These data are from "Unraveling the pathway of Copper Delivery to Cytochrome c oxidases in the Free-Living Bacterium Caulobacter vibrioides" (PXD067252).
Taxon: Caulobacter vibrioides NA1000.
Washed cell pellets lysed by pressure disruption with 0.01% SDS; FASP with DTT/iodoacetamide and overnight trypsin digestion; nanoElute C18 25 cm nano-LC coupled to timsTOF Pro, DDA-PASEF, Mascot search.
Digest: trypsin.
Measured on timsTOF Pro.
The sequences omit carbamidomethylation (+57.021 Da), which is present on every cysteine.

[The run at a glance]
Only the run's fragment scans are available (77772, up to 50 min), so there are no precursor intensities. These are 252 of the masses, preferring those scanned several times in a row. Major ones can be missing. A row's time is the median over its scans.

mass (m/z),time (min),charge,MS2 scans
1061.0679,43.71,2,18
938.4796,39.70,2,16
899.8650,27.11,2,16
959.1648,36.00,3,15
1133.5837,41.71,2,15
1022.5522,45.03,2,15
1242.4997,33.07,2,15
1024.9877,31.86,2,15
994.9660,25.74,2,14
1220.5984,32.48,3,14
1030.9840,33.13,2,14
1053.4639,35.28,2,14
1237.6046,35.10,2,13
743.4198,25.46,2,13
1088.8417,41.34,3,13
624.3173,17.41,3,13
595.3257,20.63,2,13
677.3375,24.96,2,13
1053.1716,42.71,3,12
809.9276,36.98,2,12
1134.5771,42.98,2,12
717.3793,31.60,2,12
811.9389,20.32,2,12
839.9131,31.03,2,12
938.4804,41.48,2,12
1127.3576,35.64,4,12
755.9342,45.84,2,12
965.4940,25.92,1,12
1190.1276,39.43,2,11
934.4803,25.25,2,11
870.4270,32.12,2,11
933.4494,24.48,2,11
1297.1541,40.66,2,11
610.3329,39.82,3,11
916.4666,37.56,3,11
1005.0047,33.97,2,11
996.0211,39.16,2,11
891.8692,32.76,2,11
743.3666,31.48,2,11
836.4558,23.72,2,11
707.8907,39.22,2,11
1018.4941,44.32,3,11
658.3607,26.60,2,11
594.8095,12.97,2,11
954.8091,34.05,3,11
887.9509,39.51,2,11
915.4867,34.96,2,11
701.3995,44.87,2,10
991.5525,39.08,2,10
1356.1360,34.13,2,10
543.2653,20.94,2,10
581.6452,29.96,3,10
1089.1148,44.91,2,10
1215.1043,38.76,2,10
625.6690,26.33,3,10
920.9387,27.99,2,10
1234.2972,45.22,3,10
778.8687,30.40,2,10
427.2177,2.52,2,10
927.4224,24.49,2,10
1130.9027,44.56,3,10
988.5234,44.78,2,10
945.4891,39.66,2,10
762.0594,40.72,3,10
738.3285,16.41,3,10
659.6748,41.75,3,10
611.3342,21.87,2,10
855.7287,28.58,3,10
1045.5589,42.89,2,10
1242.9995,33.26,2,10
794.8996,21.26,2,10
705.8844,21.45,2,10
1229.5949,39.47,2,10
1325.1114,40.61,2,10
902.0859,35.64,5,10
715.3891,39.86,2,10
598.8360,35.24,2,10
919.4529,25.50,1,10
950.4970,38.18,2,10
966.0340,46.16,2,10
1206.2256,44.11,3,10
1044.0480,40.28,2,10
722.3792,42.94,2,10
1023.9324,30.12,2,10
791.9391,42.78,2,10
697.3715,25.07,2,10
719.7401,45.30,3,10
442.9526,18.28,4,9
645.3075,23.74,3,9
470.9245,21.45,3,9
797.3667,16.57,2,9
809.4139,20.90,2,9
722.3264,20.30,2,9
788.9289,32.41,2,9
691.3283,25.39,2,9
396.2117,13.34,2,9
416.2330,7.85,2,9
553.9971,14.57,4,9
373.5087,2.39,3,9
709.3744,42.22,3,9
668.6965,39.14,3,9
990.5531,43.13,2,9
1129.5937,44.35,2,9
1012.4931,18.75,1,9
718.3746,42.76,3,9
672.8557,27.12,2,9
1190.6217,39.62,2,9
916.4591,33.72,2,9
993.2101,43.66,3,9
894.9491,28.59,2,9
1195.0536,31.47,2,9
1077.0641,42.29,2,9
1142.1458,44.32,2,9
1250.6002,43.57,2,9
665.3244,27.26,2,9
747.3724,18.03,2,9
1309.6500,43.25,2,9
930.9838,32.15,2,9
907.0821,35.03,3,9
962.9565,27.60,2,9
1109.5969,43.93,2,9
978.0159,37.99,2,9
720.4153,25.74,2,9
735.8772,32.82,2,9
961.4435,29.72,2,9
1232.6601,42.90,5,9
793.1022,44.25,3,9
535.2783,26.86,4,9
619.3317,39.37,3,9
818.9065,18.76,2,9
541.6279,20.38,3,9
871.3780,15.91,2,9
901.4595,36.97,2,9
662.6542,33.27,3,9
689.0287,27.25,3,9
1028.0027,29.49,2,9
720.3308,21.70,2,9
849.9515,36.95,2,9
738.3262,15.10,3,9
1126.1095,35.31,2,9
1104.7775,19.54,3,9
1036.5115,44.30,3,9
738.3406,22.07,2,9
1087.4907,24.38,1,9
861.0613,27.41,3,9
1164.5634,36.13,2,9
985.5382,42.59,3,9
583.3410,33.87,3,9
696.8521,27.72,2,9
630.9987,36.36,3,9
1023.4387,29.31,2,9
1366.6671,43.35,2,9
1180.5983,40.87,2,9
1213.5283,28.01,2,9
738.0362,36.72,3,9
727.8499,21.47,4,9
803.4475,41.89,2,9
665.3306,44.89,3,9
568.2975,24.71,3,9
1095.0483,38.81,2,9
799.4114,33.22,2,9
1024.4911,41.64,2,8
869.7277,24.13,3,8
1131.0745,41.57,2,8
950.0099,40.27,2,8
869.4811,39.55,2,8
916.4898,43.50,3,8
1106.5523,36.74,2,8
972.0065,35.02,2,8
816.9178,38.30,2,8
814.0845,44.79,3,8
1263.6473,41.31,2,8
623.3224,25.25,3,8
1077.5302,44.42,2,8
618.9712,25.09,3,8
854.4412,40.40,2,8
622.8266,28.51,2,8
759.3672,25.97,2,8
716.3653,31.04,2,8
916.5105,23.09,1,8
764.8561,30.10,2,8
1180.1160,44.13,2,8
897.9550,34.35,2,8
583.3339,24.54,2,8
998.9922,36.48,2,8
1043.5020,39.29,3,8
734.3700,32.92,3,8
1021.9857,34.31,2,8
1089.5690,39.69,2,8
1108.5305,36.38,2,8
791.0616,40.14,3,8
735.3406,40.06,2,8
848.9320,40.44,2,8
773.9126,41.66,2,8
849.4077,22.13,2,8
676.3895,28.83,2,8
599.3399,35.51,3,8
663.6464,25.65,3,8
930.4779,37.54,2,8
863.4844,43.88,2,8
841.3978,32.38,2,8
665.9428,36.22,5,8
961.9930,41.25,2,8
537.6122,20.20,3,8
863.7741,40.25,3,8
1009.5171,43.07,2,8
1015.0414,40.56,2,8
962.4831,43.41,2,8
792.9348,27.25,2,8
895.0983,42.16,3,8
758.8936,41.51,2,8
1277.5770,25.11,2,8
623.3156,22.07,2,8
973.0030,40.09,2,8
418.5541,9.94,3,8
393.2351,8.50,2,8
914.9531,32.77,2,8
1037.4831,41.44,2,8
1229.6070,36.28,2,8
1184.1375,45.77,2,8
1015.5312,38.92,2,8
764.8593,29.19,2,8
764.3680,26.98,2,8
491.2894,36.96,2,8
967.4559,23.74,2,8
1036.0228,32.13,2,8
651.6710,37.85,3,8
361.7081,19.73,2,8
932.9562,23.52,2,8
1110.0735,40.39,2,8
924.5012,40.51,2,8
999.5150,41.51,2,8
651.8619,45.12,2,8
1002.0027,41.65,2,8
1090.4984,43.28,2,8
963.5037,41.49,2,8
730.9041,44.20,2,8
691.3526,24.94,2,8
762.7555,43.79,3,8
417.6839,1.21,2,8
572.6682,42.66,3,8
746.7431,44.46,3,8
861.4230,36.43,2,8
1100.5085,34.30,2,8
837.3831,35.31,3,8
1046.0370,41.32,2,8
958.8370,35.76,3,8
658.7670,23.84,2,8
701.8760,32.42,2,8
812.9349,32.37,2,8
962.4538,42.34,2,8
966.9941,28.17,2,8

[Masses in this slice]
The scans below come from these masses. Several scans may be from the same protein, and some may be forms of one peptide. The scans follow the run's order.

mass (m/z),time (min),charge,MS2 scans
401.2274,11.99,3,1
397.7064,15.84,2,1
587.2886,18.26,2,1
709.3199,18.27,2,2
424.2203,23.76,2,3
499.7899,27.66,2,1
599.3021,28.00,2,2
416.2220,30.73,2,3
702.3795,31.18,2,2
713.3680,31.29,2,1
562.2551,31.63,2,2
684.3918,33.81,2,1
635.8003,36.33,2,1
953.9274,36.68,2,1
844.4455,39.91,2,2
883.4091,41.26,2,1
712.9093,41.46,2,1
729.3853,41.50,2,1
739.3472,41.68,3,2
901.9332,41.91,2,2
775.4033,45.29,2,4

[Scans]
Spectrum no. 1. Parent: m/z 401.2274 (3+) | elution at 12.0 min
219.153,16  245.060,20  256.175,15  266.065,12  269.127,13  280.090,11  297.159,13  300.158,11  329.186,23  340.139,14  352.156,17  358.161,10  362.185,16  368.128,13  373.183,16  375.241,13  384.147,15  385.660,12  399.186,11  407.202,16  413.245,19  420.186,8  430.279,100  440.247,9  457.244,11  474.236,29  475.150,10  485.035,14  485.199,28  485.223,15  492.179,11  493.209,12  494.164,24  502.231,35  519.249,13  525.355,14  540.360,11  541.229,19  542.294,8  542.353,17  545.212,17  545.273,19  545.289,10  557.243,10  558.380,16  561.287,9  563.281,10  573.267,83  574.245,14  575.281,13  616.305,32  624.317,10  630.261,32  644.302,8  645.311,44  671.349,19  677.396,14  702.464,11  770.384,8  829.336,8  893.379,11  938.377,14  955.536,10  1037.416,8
Fragment matches:
373.183,b3
413.245,y4-NH3
430.279,y4
474.236,a4
485.199,b4-NH3
502.231,b4
542.294,y10-NH3++
545.273,a5
558.380,y5
573.267,b5
616.305,a6
644.302,b6
Top candidate: TDREAAKGVVR [0.99]

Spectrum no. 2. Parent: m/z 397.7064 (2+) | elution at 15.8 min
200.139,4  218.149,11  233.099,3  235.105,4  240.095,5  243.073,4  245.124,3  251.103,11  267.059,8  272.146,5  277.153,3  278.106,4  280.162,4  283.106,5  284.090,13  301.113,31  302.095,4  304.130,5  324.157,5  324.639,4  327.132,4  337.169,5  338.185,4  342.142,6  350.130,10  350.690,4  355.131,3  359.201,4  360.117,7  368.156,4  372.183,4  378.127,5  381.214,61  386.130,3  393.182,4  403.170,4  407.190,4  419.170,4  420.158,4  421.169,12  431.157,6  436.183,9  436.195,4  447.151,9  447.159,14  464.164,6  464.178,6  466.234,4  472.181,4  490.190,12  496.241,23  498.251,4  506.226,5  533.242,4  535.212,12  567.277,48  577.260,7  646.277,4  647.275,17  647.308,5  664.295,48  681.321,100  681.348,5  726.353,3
Fragment matches:
200.139,a2
218.149,y2
235.105,int(YA)
301.113,int(NAD)
381.214,y3
421.169,int(ADYA)
464.178,int(NADY)
496.241,y4
567.277,y5
577.260,b5
664.295,y6-NH3
681.321,y6
Top candidate: INADYAK [0.99]

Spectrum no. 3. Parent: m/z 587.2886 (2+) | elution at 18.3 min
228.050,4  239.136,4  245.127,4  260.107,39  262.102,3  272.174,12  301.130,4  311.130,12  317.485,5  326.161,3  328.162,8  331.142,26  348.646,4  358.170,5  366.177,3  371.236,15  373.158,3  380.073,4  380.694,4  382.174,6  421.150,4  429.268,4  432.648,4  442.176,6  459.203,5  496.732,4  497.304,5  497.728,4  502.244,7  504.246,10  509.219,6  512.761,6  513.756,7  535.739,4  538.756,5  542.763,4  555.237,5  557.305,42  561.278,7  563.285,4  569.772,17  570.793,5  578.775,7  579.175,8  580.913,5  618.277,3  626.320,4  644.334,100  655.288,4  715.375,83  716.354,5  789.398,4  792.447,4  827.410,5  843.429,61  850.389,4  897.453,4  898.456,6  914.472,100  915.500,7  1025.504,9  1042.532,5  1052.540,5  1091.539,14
Fragment matches:
260.107,b2
272.174,y2
328.162,int(QAQ)
331.142,b3
371.236,y3
442.176,b4-NH3
459.203,b4
512.761,y10-H2O++
557.305,y5
578.775,prec-NH3++
626.320,y6-H2O
644.334,y6
715.375,y7
843.429,y8
897.453,y9-NH3
914.472,y9
1025.504,y10-NH3
1042.532,y10
Top candidate: MQAQASGEVPR [0.99]

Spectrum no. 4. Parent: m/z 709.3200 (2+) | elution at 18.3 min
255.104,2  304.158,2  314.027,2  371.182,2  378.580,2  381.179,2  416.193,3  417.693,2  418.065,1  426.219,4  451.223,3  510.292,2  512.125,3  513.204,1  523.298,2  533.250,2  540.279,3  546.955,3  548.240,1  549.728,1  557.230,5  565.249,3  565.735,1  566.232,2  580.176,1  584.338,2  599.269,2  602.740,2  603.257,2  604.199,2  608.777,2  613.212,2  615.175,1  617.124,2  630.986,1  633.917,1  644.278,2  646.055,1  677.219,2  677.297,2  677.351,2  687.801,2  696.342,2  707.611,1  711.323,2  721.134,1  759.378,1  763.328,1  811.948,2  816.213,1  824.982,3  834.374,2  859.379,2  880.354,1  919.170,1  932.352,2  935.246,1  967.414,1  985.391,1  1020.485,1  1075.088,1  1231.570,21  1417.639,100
Fragment matches:
304.158,y2
381.179,b4
417.693,b8-H2O++
451.223,y3
548.240,y4-H2O
677.297,y5-H2O
834.374,b8-H2O
967.414,b9
1231.570,y10
1417.639,prec
Top candidate: GEPPADREDFER [0.90]

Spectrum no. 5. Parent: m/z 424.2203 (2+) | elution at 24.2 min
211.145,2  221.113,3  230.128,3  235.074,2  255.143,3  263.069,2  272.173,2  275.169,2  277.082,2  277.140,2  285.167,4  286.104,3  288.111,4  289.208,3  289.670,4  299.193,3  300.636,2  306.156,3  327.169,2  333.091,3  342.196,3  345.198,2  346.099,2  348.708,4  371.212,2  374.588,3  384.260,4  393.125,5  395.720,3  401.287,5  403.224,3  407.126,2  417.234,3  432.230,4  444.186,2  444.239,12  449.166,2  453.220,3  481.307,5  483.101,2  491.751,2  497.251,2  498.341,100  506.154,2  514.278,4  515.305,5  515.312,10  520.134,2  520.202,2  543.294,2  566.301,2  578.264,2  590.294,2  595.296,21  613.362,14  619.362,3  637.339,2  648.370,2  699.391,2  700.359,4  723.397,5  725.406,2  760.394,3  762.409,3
Fragment matches:
211.145,int(PL)
235.074,b2
263.069,int(M(+15.99)D)
286.104,b3-CH4SO
384.260,y3-NH3
401.287,y3
481.307,y4-NH3
498.341,y4
613.362,y5
760.394,y6
Top candidate: SM(+15.99)DPLLR [0.95]

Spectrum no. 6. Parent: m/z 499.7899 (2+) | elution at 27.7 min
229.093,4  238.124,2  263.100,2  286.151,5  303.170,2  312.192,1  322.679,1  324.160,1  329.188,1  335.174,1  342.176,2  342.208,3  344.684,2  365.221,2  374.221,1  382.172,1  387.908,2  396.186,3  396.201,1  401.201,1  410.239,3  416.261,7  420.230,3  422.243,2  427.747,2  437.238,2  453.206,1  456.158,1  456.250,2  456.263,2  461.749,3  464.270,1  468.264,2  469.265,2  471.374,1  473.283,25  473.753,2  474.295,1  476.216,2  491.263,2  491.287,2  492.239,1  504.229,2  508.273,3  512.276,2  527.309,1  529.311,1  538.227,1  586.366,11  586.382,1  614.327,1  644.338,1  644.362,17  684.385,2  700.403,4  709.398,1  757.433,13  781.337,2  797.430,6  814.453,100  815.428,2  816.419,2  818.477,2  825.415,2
Fragment matches:
229.093,int(GGN)
286.151,y2-NH3
342.176,int(IGGN)
396.186,b5-NH3
416.261,y3
456.250,y4-NH3
464.270,y9++
473.283,y4
586.366,y5
700.403,y6
757.433,y7
797.430,y8-NH3
814.453,y8
Top candidate: AIGGNLGLQR [0.99]

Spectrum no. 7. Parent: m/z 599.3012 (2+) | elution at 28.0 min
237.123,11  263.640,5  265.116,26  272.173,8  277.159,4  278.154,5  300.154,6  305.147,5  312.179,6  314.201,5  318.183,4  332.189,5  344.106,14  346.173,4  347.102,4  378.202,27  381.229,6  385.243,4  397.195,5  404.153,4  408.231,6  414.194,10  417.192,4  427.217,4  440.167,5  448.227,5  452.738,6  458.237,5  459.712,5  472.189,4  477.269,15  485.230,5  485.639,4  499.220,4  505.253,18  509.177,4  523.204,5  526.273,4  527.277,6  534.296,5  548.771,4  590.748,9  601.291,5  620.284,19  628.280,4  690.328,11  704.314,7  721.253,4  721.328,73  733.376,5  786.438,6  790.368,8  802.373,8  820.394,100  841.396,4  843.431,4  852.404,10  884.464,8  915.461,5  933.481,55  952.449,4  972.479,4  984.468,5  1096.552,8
Fragment matches:
237.123,a2
265.116,b2
347.102,int(DAC)
378.202,b3
417.192,y3-NH3
458.237,y8-H2O++
477.269,b4
505.253,y4
548.771,y9++
620.284,y5
721.328,y6
820.394,y7
915.461,y8-H2O
933.481,y8
1096.552,y9
Top candidate: TYIVTDACVR [0.99]

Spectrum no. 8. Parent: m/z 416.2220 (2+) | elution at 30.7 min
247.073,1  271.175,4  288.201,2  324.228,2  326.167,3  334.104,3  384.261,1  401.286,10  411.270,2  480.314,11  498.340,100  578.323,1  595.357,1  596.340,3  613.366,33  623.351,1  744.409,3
Against scan 5, the neutral mass is about 16.00 Da lighter. Recurring here: scan 5's y3, y4 and y5. Shifted by that mass: that scan's y6 to 744.409.
Fragment matches:
247.073,int(MD)
271.175,y2-NH3
288.201,y2
324.228,int(PLL)
334.104,b3
384.261,y3-NH3
401.286,y3
498.340,y4
595.357,y5-H2O
596.340,y5-NH3
613.366,y5
744.409,y6
Top candidate: SMDPLLR [0.98]

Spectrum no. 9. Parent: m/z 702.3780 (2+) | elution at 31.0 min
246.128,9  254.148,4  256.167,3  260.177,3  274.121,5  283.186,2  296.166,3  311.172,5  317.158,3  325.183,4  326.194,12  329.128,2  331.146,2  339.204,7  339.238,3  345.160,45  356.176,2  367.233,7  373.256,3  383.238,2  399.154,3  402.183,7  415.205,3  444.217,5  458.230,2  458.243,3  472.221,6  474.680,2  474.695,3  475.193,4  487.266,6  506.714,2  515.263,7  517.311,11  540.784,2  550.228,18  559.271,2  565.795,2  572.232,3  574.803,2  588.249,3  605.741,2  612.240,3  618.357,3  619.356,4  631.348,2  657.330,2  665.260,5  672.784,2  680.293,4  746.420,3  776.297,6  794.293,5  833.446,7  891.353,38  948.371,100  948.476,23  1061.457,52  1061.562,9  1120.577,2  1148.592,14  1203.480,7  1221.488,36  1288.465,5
Fragment matches:
256.167,b3
325.183,b4-H2O
517.311,y5
565.795,y11-H2O++
574.803,y11++
618.357,y6
746.420,y7
833.446,y8
948.476,y9
1061.562,y10
1148.592,y11
Top candidate: GVVSIDSQTGALTR [0.90]
Further peaks fit a co-eluting peptide: AICIGPEDDMER, 2+, precursor 703.31. Ions: b3 345.160, b4 458.243, b5 515.263, y4 550.228, y5 665.260, y7 891.353, y8 948.371, y9 1061.457, y10 1221.488

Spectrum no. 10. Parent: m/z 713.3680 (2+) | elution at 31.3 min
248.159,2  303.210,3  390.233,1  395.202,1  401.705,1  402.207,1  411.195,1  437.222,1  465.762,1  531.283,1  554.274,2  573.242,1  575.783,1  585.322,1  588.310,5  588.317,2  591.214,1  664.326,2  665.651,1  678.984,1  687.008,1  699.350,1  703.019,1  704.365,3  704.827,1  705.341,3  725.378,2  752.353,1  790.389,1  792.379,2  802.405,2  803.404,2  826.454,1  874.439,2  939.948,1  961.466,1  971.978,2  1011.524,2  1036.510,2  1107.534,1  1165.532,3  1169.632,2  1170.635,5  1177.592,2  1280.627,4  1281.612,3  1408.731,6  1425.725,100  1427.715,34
Fragment matches:
248.159,y2
390.233,y4
395.202,b4-NH3
401.705,b7++
437.222,b8++
554.274,b10++
664.326,y7-NH3
704.365,prec-H2O++
802.405,b7
803.404,b7 13C
1036.510,b9
1107.534,b10
1425.725,prec
Top candidate: SRPAFWGAYAATK [0.90]

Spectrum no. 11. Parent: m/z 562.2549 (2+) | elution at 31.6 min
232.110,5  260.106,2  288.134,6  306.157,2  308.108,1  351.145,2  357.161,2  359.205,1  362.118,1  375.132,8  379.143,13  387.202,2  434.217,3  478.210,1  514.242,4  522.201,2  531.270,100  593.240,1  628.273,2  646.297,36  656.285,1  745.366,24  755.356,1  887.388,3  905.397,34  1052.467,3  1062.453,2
Fragment matches:
232.110,int(CV-CO)
260.106,int(CV)
306.157,y2
308.108,int(FC)
351.145,a3
357.161,int(PGAM)
375.132,int(CVD)
379.143,b3
434.217,y4
478.210,b4
514.242,y5-NH3
522.201,int(FCVD)
531.270,y5
593.240,b5
646.297,y6
745.366,y7
887.388,y8-H2O
905.397,y8
1052.467,y9
Top candidate: AFCVDPGAMR [0.99]

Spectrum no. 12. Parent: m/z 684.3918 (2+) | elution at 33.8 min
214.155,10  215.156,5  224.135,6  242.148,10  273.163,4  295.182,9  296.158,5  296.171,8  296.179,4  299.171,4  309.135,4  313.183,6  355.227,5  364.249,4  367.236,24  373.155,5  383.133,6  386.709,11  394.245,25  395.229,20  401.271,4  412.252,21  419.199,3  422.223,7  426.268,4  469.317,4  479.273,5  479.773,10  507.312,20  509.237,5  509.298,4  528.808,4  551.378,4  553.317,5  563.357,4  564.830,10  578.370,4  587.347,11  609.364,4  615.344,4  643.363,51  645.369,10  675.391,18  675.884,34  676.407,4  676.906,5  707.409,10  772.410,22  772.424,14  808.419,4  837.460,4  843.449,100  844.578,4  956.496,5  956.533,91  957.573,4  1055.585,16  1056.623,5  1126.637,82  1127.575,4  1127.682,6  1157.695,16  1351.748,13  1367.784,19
Fragment matches:
214.155,a2
224.135,b2-H2O
242.148,b2
295.182,b3-H2O
296.158,b3-NH3
313.183,b3
386.709,y6++
394.245,b4-H2O
395.229,b4-NH3
412.252,b4
422.223,y7++
578.370,b6-H2O
643.363,y5
675.391,prec-H2O++
675.884,prec-NH3++
707.409,b7-H2O
772.410,y6
843.449,y7
956.533,y8
1055.585,y9
1126.637,y10
Top candidate: QIAVIAEGWKPR [0.99]

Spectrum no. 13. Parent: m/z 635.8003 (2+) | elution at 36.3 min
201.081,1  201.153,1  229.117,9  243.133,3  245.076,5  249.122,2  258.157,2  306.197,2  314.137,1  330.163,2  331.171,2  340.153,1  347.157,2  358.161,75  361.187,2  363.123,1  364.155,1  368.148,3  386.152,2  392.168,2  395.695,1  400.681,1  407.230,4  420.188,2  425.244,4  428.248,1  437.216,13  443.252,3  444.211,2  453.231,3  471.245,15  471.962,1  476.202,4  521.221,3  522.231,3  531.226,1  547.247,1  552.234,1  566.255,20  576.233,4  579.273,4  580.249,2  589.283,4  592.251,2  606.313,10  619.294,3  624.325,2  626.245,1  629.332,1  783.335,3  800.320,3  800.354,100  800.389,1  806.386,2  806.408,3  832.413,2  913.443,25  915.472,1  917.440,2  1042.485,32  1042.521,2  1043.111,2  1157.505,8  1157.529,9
Fragment matches:
229.117,b2
243.133,int(EL)
245.076,int(DE)
330.163,a3
340.153,b3-H2O
358.161,b3
392.168,y6-NH3++
400.681,y6++
420.188,y3-NH3
437.216,y3
443.252,a4
453.231,b4-H2O
471.245,b4
521.221,int(DELY)
566.255,y4
619.294,y5-H2O
783.335,y6-NH3
800.354,y6
913.443,y7
1042.485,y8
1157.505,y9
Top candidate: LDELYAEFDR [0.99]

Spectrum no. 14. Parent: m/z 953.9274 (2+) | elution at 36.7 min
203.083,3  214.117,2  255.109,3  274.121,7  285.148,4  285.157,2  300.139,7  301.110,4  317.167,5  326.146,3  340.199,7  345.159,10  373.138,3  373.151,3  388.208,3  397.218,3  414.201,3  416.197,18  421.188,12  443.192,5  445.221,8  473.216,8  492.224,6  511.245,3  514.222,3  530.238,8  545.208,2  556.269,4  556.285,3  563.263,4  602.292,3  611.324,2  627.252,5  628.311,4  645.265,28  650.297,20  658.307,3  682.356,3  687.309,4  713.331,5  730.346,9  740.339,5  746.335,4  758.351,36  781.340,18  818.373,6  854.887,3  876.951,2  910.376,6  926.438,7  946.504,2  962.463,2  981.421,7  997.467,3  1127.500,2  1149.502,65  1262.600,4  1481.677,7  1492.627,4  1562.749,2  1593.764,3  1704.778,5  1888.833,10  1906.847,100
Fragment matches:
203.083,b2
214.117,int(AAA)
274.121,b3
285.157,int(AAAA)
317.167,a4
345.159,b4
416.197,b5
421.188,y3
445.221,a6
473.216,b6
492.224,y4
530.238,b7
563.263,y5
627.252,b8-H2O
645.265,b8
650.297,y6
740.339,b9-H2O
746.335,y15++
758.351,b9
781.340,y7
910.376,y8
926.438,b11
981.421,y9
997.467,b12
1149.502,y11
1262.600,y12
1704.778,y18
1906.847,prec
Top candidate: MAAAAGGDLPAAEMSAAMDR [0.99]

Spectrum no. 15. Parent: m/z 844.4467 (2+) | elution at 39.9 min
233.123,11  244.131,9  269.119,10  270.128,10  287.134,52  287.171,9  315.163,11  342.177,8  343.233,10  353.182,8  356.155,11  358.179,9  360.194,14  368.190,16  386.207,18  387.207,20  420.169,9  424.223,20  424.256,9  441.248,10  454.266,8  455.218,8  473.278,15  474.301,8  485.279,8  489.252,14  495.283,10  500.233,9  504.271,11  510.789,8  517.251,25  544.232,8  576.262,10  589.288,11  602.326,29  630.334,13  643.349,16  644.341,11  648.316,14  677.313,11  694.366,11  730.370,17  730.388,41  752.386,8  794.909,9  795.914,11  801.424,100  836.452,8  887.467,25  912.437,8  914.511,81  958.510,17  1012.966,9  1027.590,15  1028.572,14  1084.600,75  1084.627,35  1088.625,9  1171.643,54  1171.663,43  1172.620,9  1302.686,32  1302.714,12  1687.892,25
Fragment matches:
244.131,b3
287.134,int(SGAA)
287.171,a4
315.163,b4
360.194,y3
368.190,b5-H2O
386.207,b5
473.278,y4
489.252,a6
517.251,b6
602.326,y5
730.388,y6
794.909,y16++
801.424,y7
887.467,b10
914.511,y8
958.510,b11
1027.590,y9
1084.600,y10
1171.643,y11
1302.686,y12
1687.892,prec
Top candidate: VSGAAMSGLLAQELQGR [0.99]

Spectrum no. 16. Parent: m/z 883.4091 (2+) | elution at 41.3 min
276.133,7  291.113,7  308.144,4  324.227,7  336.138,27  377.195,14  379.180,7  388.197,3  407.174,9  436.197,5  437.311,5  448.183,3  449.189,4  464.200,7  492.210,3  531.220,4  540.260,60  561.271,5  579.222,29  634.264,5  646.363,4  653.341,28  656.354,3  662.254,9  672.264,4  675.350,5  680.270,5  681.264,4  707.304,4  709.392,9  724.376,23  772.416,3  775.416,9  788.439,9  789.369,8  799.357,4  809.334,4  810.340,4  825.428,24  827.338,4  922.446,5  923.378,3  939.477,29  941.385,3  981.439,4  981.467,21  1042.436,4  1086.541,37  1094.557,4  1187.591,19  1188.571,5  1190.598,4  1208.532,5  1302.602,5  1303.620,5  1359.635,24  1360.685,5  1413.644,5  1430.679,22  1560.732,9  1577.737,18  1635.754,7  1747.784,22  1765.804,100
Fragment matches:
276.133,int(GFA)
308.144,a3
336.138,b3
377.195,y3
379.180,a4
407.174,b4
464.200,b5
540.260,y4
579.222,b6
653.341,y5
662.254,b7-H2O
680.270,b7
724.376,y6
789.369,y14++
809.334,b8-H2O
825.428,y7
827.338,b8
922.446,y8-NH3
923.378,b9-H2O
939.477,y8
941.385,b9
1042.436,b10
1086.541,y9
1187.591,y10
1208.532,b12-H2O
1302.602,y11
1359.635,y12
1413.644,y13-NH3
1430.679,y13
1560.732,y14-NH3
1577.737,y14
1765.804,prec
Top candidate: MGFAGDTFNTAIYMAR [0.99]

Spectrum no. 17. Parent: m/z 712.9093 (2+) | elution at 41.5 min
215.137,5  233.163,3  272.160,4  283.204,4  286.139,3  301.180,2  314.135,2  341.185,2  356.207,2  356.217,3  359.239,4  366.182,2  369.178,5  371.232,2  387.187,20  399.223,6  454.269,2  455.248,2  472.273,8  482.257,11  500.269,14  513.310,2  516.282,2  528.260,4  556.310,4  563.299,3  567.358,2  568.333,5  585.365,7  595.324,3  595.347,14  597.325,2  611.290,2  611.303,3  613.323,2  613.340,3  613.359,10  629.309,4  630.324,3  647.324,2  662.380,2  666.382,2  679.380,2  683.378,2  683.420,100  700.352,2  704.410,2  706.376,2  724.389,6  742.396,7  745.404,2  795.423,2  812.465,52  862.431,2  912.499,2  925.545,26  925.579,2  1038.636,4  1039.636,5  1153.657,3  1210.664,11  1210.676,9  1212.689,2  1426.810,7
Fragment matches:
215.137,b2
272.160,b3
286.139,int(IGD)
356.217,int(LLE)
359.239,y3
369.178,b4-H2O
387.187,b4
399.223,int(IGDL)
454.269,y9-H2O++
472.273,a5
482.257,b5-H2O
500.269,b5
568.333,y11-H2O++
595.347,b6-H2O
597.325,y12-NH3++
613.359,b6
662.380,y13++
683.420,y7
724.389,b7-H2O
742.396,b7
812.465,y8
925.545,y9
1038.636,y10
1039.636,y10 13C
1153.657,y11
1210.676,y12
Top candidate: TIGDLLEPGAVALR [0.99]

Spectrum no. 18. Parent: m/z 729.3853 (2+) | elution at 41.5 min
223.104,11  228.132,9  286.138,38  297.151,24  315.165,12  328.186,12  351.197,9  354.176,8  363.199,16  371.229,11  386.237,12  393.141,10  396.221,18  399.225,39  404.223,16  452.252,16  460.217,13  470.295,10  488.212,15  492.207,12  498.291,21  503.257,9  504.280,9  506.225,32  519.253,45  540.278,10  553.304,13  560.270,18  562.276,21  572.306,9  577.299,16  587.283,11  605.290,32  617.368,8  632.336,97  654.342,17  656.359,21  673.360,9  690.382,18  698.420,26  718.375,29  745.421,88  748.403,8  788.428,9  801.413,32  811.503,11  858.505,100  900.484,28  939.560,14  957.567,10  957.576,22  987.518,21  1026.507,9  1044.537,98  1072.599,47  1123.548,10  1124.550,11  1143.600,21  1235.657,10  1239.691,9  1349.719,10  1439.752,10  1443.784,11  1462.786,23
Fragment matches:
228.132,b3
297.151,b4-H2O
315.165,b4
396.221,b5-H2O
452.252,y4
540.278,b7-H2O
553.304,y5
572.306,y11++
654.342,y6
656.359,y13-H2O++
801.413,y7
900.484,y8
987.518,y9
1026.507,y10-H2O
1044.537,y10
1143.600,y11
Top candidate: AGVSVGSVFTTFASK [0.99]

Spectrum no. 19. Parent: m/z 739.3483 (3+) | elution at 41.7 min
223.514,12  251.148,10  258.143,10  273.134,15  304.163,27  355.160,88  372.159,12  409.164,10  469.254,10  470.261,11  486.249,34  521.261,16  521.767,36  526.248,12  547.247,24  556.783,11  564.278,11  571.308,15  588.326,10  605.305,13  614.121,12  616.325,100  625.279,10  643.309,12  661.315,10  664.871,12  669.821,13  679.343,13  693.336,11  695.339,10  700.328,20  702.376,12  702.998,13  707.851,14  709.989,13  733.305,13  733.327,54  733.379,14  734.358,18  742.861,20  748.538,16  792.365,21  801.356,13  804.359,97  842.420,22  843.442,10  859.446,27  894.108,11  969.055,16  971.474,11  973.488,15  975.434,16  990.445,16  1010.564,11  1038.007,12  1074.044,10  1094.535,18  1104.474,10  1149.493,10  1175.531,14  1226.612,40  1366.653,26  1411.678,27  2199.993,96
Fragment matches:
251.148,b2
304.163,y2
355.160,int(PEQ)
469.254,b4
521.261,b9++
547.247,y4
556.783,b10++
588.326,a5
616.325,b5
733.327,y5
804.359,y6
842.420,b7
990.445,y7
1094.535,b10-H2O
1104.474,y8
1175.531,y9
1226.612,b11
Top candidate: HLAFFPEQAANWAWQDER [0.99]

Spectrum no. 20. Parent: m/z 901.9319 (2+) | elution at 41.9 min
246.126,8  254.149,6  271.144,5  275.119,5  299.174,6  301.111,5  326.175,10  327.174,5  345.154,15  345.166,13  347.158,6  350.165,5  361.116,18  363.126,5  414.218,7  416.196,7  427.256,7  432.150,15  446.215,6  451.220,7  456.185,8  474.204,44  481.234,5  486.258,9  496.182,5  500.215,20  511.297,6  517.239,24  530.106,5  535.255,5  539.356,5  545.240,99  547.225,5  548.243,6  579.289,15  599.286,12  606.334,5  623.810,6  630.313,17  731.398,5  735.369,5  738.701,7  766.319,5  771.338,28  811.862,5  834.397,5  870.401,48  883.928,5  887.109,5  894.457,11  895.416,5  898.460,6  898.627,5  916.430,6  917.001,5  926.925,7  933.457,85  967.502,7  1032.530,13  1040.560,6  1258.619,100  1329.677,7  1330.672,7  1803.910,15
Fragment matches:
246.126,a2
345.154,b3
361.116,int(CAE)
456.185,b4-H2O
474.204,b4
545.240,b5
579.289,y5
771.338,b7
870.401,b8
916.430,y8-NH3
933.457,y8
1032.530,y9
1258.619,y11
1329.677,y12
1330.672,y12 13C
Top candidate: LCAEAPEVPWAGAFER [0.90]

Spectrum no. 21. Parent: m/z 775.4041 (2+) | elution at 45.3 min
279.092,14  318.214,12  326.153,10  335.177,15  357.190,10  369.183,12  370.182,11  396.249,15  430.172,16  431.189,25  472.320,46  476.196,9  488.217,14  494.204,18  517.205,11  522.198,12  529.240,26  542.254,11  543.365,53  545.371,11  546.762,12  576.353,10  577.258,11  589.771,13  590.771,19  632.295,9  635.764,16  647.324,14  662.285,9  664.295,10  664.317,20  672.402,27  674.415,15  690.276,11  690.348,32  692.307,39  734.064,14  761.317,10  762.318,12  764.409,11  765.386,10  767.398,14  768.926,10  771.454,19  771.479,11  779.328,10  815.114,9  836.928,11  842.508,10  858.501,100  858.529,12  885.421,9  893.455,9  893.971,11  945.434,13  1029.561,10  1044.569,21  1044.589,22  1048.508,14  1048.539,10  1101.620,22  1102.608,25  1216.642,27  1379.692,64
Fragment matches:
431.189,b4-H2O
472.320,y4
488.217,b5-H2O
522.198,int(YDGW)
543.365,y5
672.402,y6
690.348,y12++
692.307,b6
761.317,b7-H2O
771.479,y7
779.328,b7
858.501,y8
1044.589,y9
1101.620,y10
1216.642,y11
1379.692,y12
Top candidate: AVYDGWSVEALLAR [0.99]

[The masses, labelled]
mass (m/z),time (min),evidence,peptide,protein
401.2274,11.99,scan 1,TDREAAKGVVR,Short chain dehydrogenase (A0A0H3C836)
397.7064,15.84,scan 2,INADYAK,fdxA
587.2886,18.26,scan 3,MQAQASGEVPR,Curli production assembly/transport component csgg (A0A0H3CBG3)
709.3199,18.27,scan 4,GEPPADREDFER,fdxA
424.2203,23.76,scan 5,SM(+15.99)DPLLR,Short chain dehydrogenase (A0A0H3C836)
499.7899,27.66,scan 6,AIGGNLGLQR,Curli production assembly/transport component csgg (A0A0H3CBG3)
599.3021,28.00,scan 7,TYIVTDACVR,fdxA
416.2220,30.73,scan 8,SMDPLLR,Short chain dehydrogenase (A0A0H3C836)
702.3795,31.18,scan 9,GVVSIDSQTGALTR,Glucosylceramidase (A0A0H3C8X1)
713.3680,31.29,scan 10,SRPAFWGAYAATK,Short chain dehydrogenase (A0A0H3C836)
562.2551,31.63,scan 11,AFCVDPGAMR,Short chain dehydrogenase (A0A0H3C836)
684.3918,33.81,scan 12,QIAVIAEGWKPR,TetR family transcriptional regulator (A0A0H3C5I9)
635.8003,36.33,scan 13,LDELYAEFDR,TetR family transcriptional regulator (A0A0H3C5I9)
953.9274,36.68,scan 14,MAAAAGGDLPAAEMSAAMDR,TetR family transcriptional regulator (A0A0H3C5I9)
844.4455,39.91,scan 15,VSGAAMSGLLAQELQGR,Methyltransferase (A0A0H3C7H4)
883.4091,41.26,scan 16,MGFAGDTFNTAIYMAR,2-dehydro-3-deoxygluconokinase (A0A0H3C5K3)
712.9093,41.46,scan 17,TIGDLLEPGAVALR,Nitrogen regulatory IIA protein (A0A0H3CDT8)
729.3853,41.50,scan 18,AGVSVGSVFTTFASK,TetR family transcriptional regulator (A0A0H3C5I9)
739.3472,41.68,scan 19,HLAFFPEQAANWAWQDER,Methyltransferase (A0A0H3C7H4)
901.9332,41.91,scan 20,LCAEAPEVPWAGAFER,"Xanthine and CO dehydrogenases maturation factor, XdhC/CoxF family (A0A0H3CE19)"
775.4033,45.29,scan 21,AVYDGWSVEALLAR,TetR family transcriptional regulator (A0A0H3C4K4)

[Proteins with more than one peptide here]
- Scans 1, 5, 8, 10 and 11: 4 peptides of Short chain dehydrogenase (CCNA_01728, A0A0H3C836). These scans cover residues 131-137, 154-166, 187-196 and 228-238 of its 251 residues.
- Scans 2, 4 and 7: 3 peptides of Ferredoxin-1 (fdxA, Q45972). These scans cover residues 2-11, 70-76 and 85-96 of its 113 residues.
- Scans 3 and 6: 2 peptides of Curli production assembly/transport component csgg (CCNA_02207, A0A0H3CBG3). These scans cover residues 34-44 and 102-111 of its 316 residues.
- Scans 12, 13, 14 and 18: 4 peptides of TetR family transcriptional regulator (CCNA_00770, A0A0H3C5I9). These scans cover residues 40-54, 66-75 and 171-202 of its 202 residues.
- Scans 15 and 19: 2 peptides of Methyltransferase (CCNA_01246, A0A0H3C7H4). These scans cover residues 103-120 and 255-271 of its 303 residues.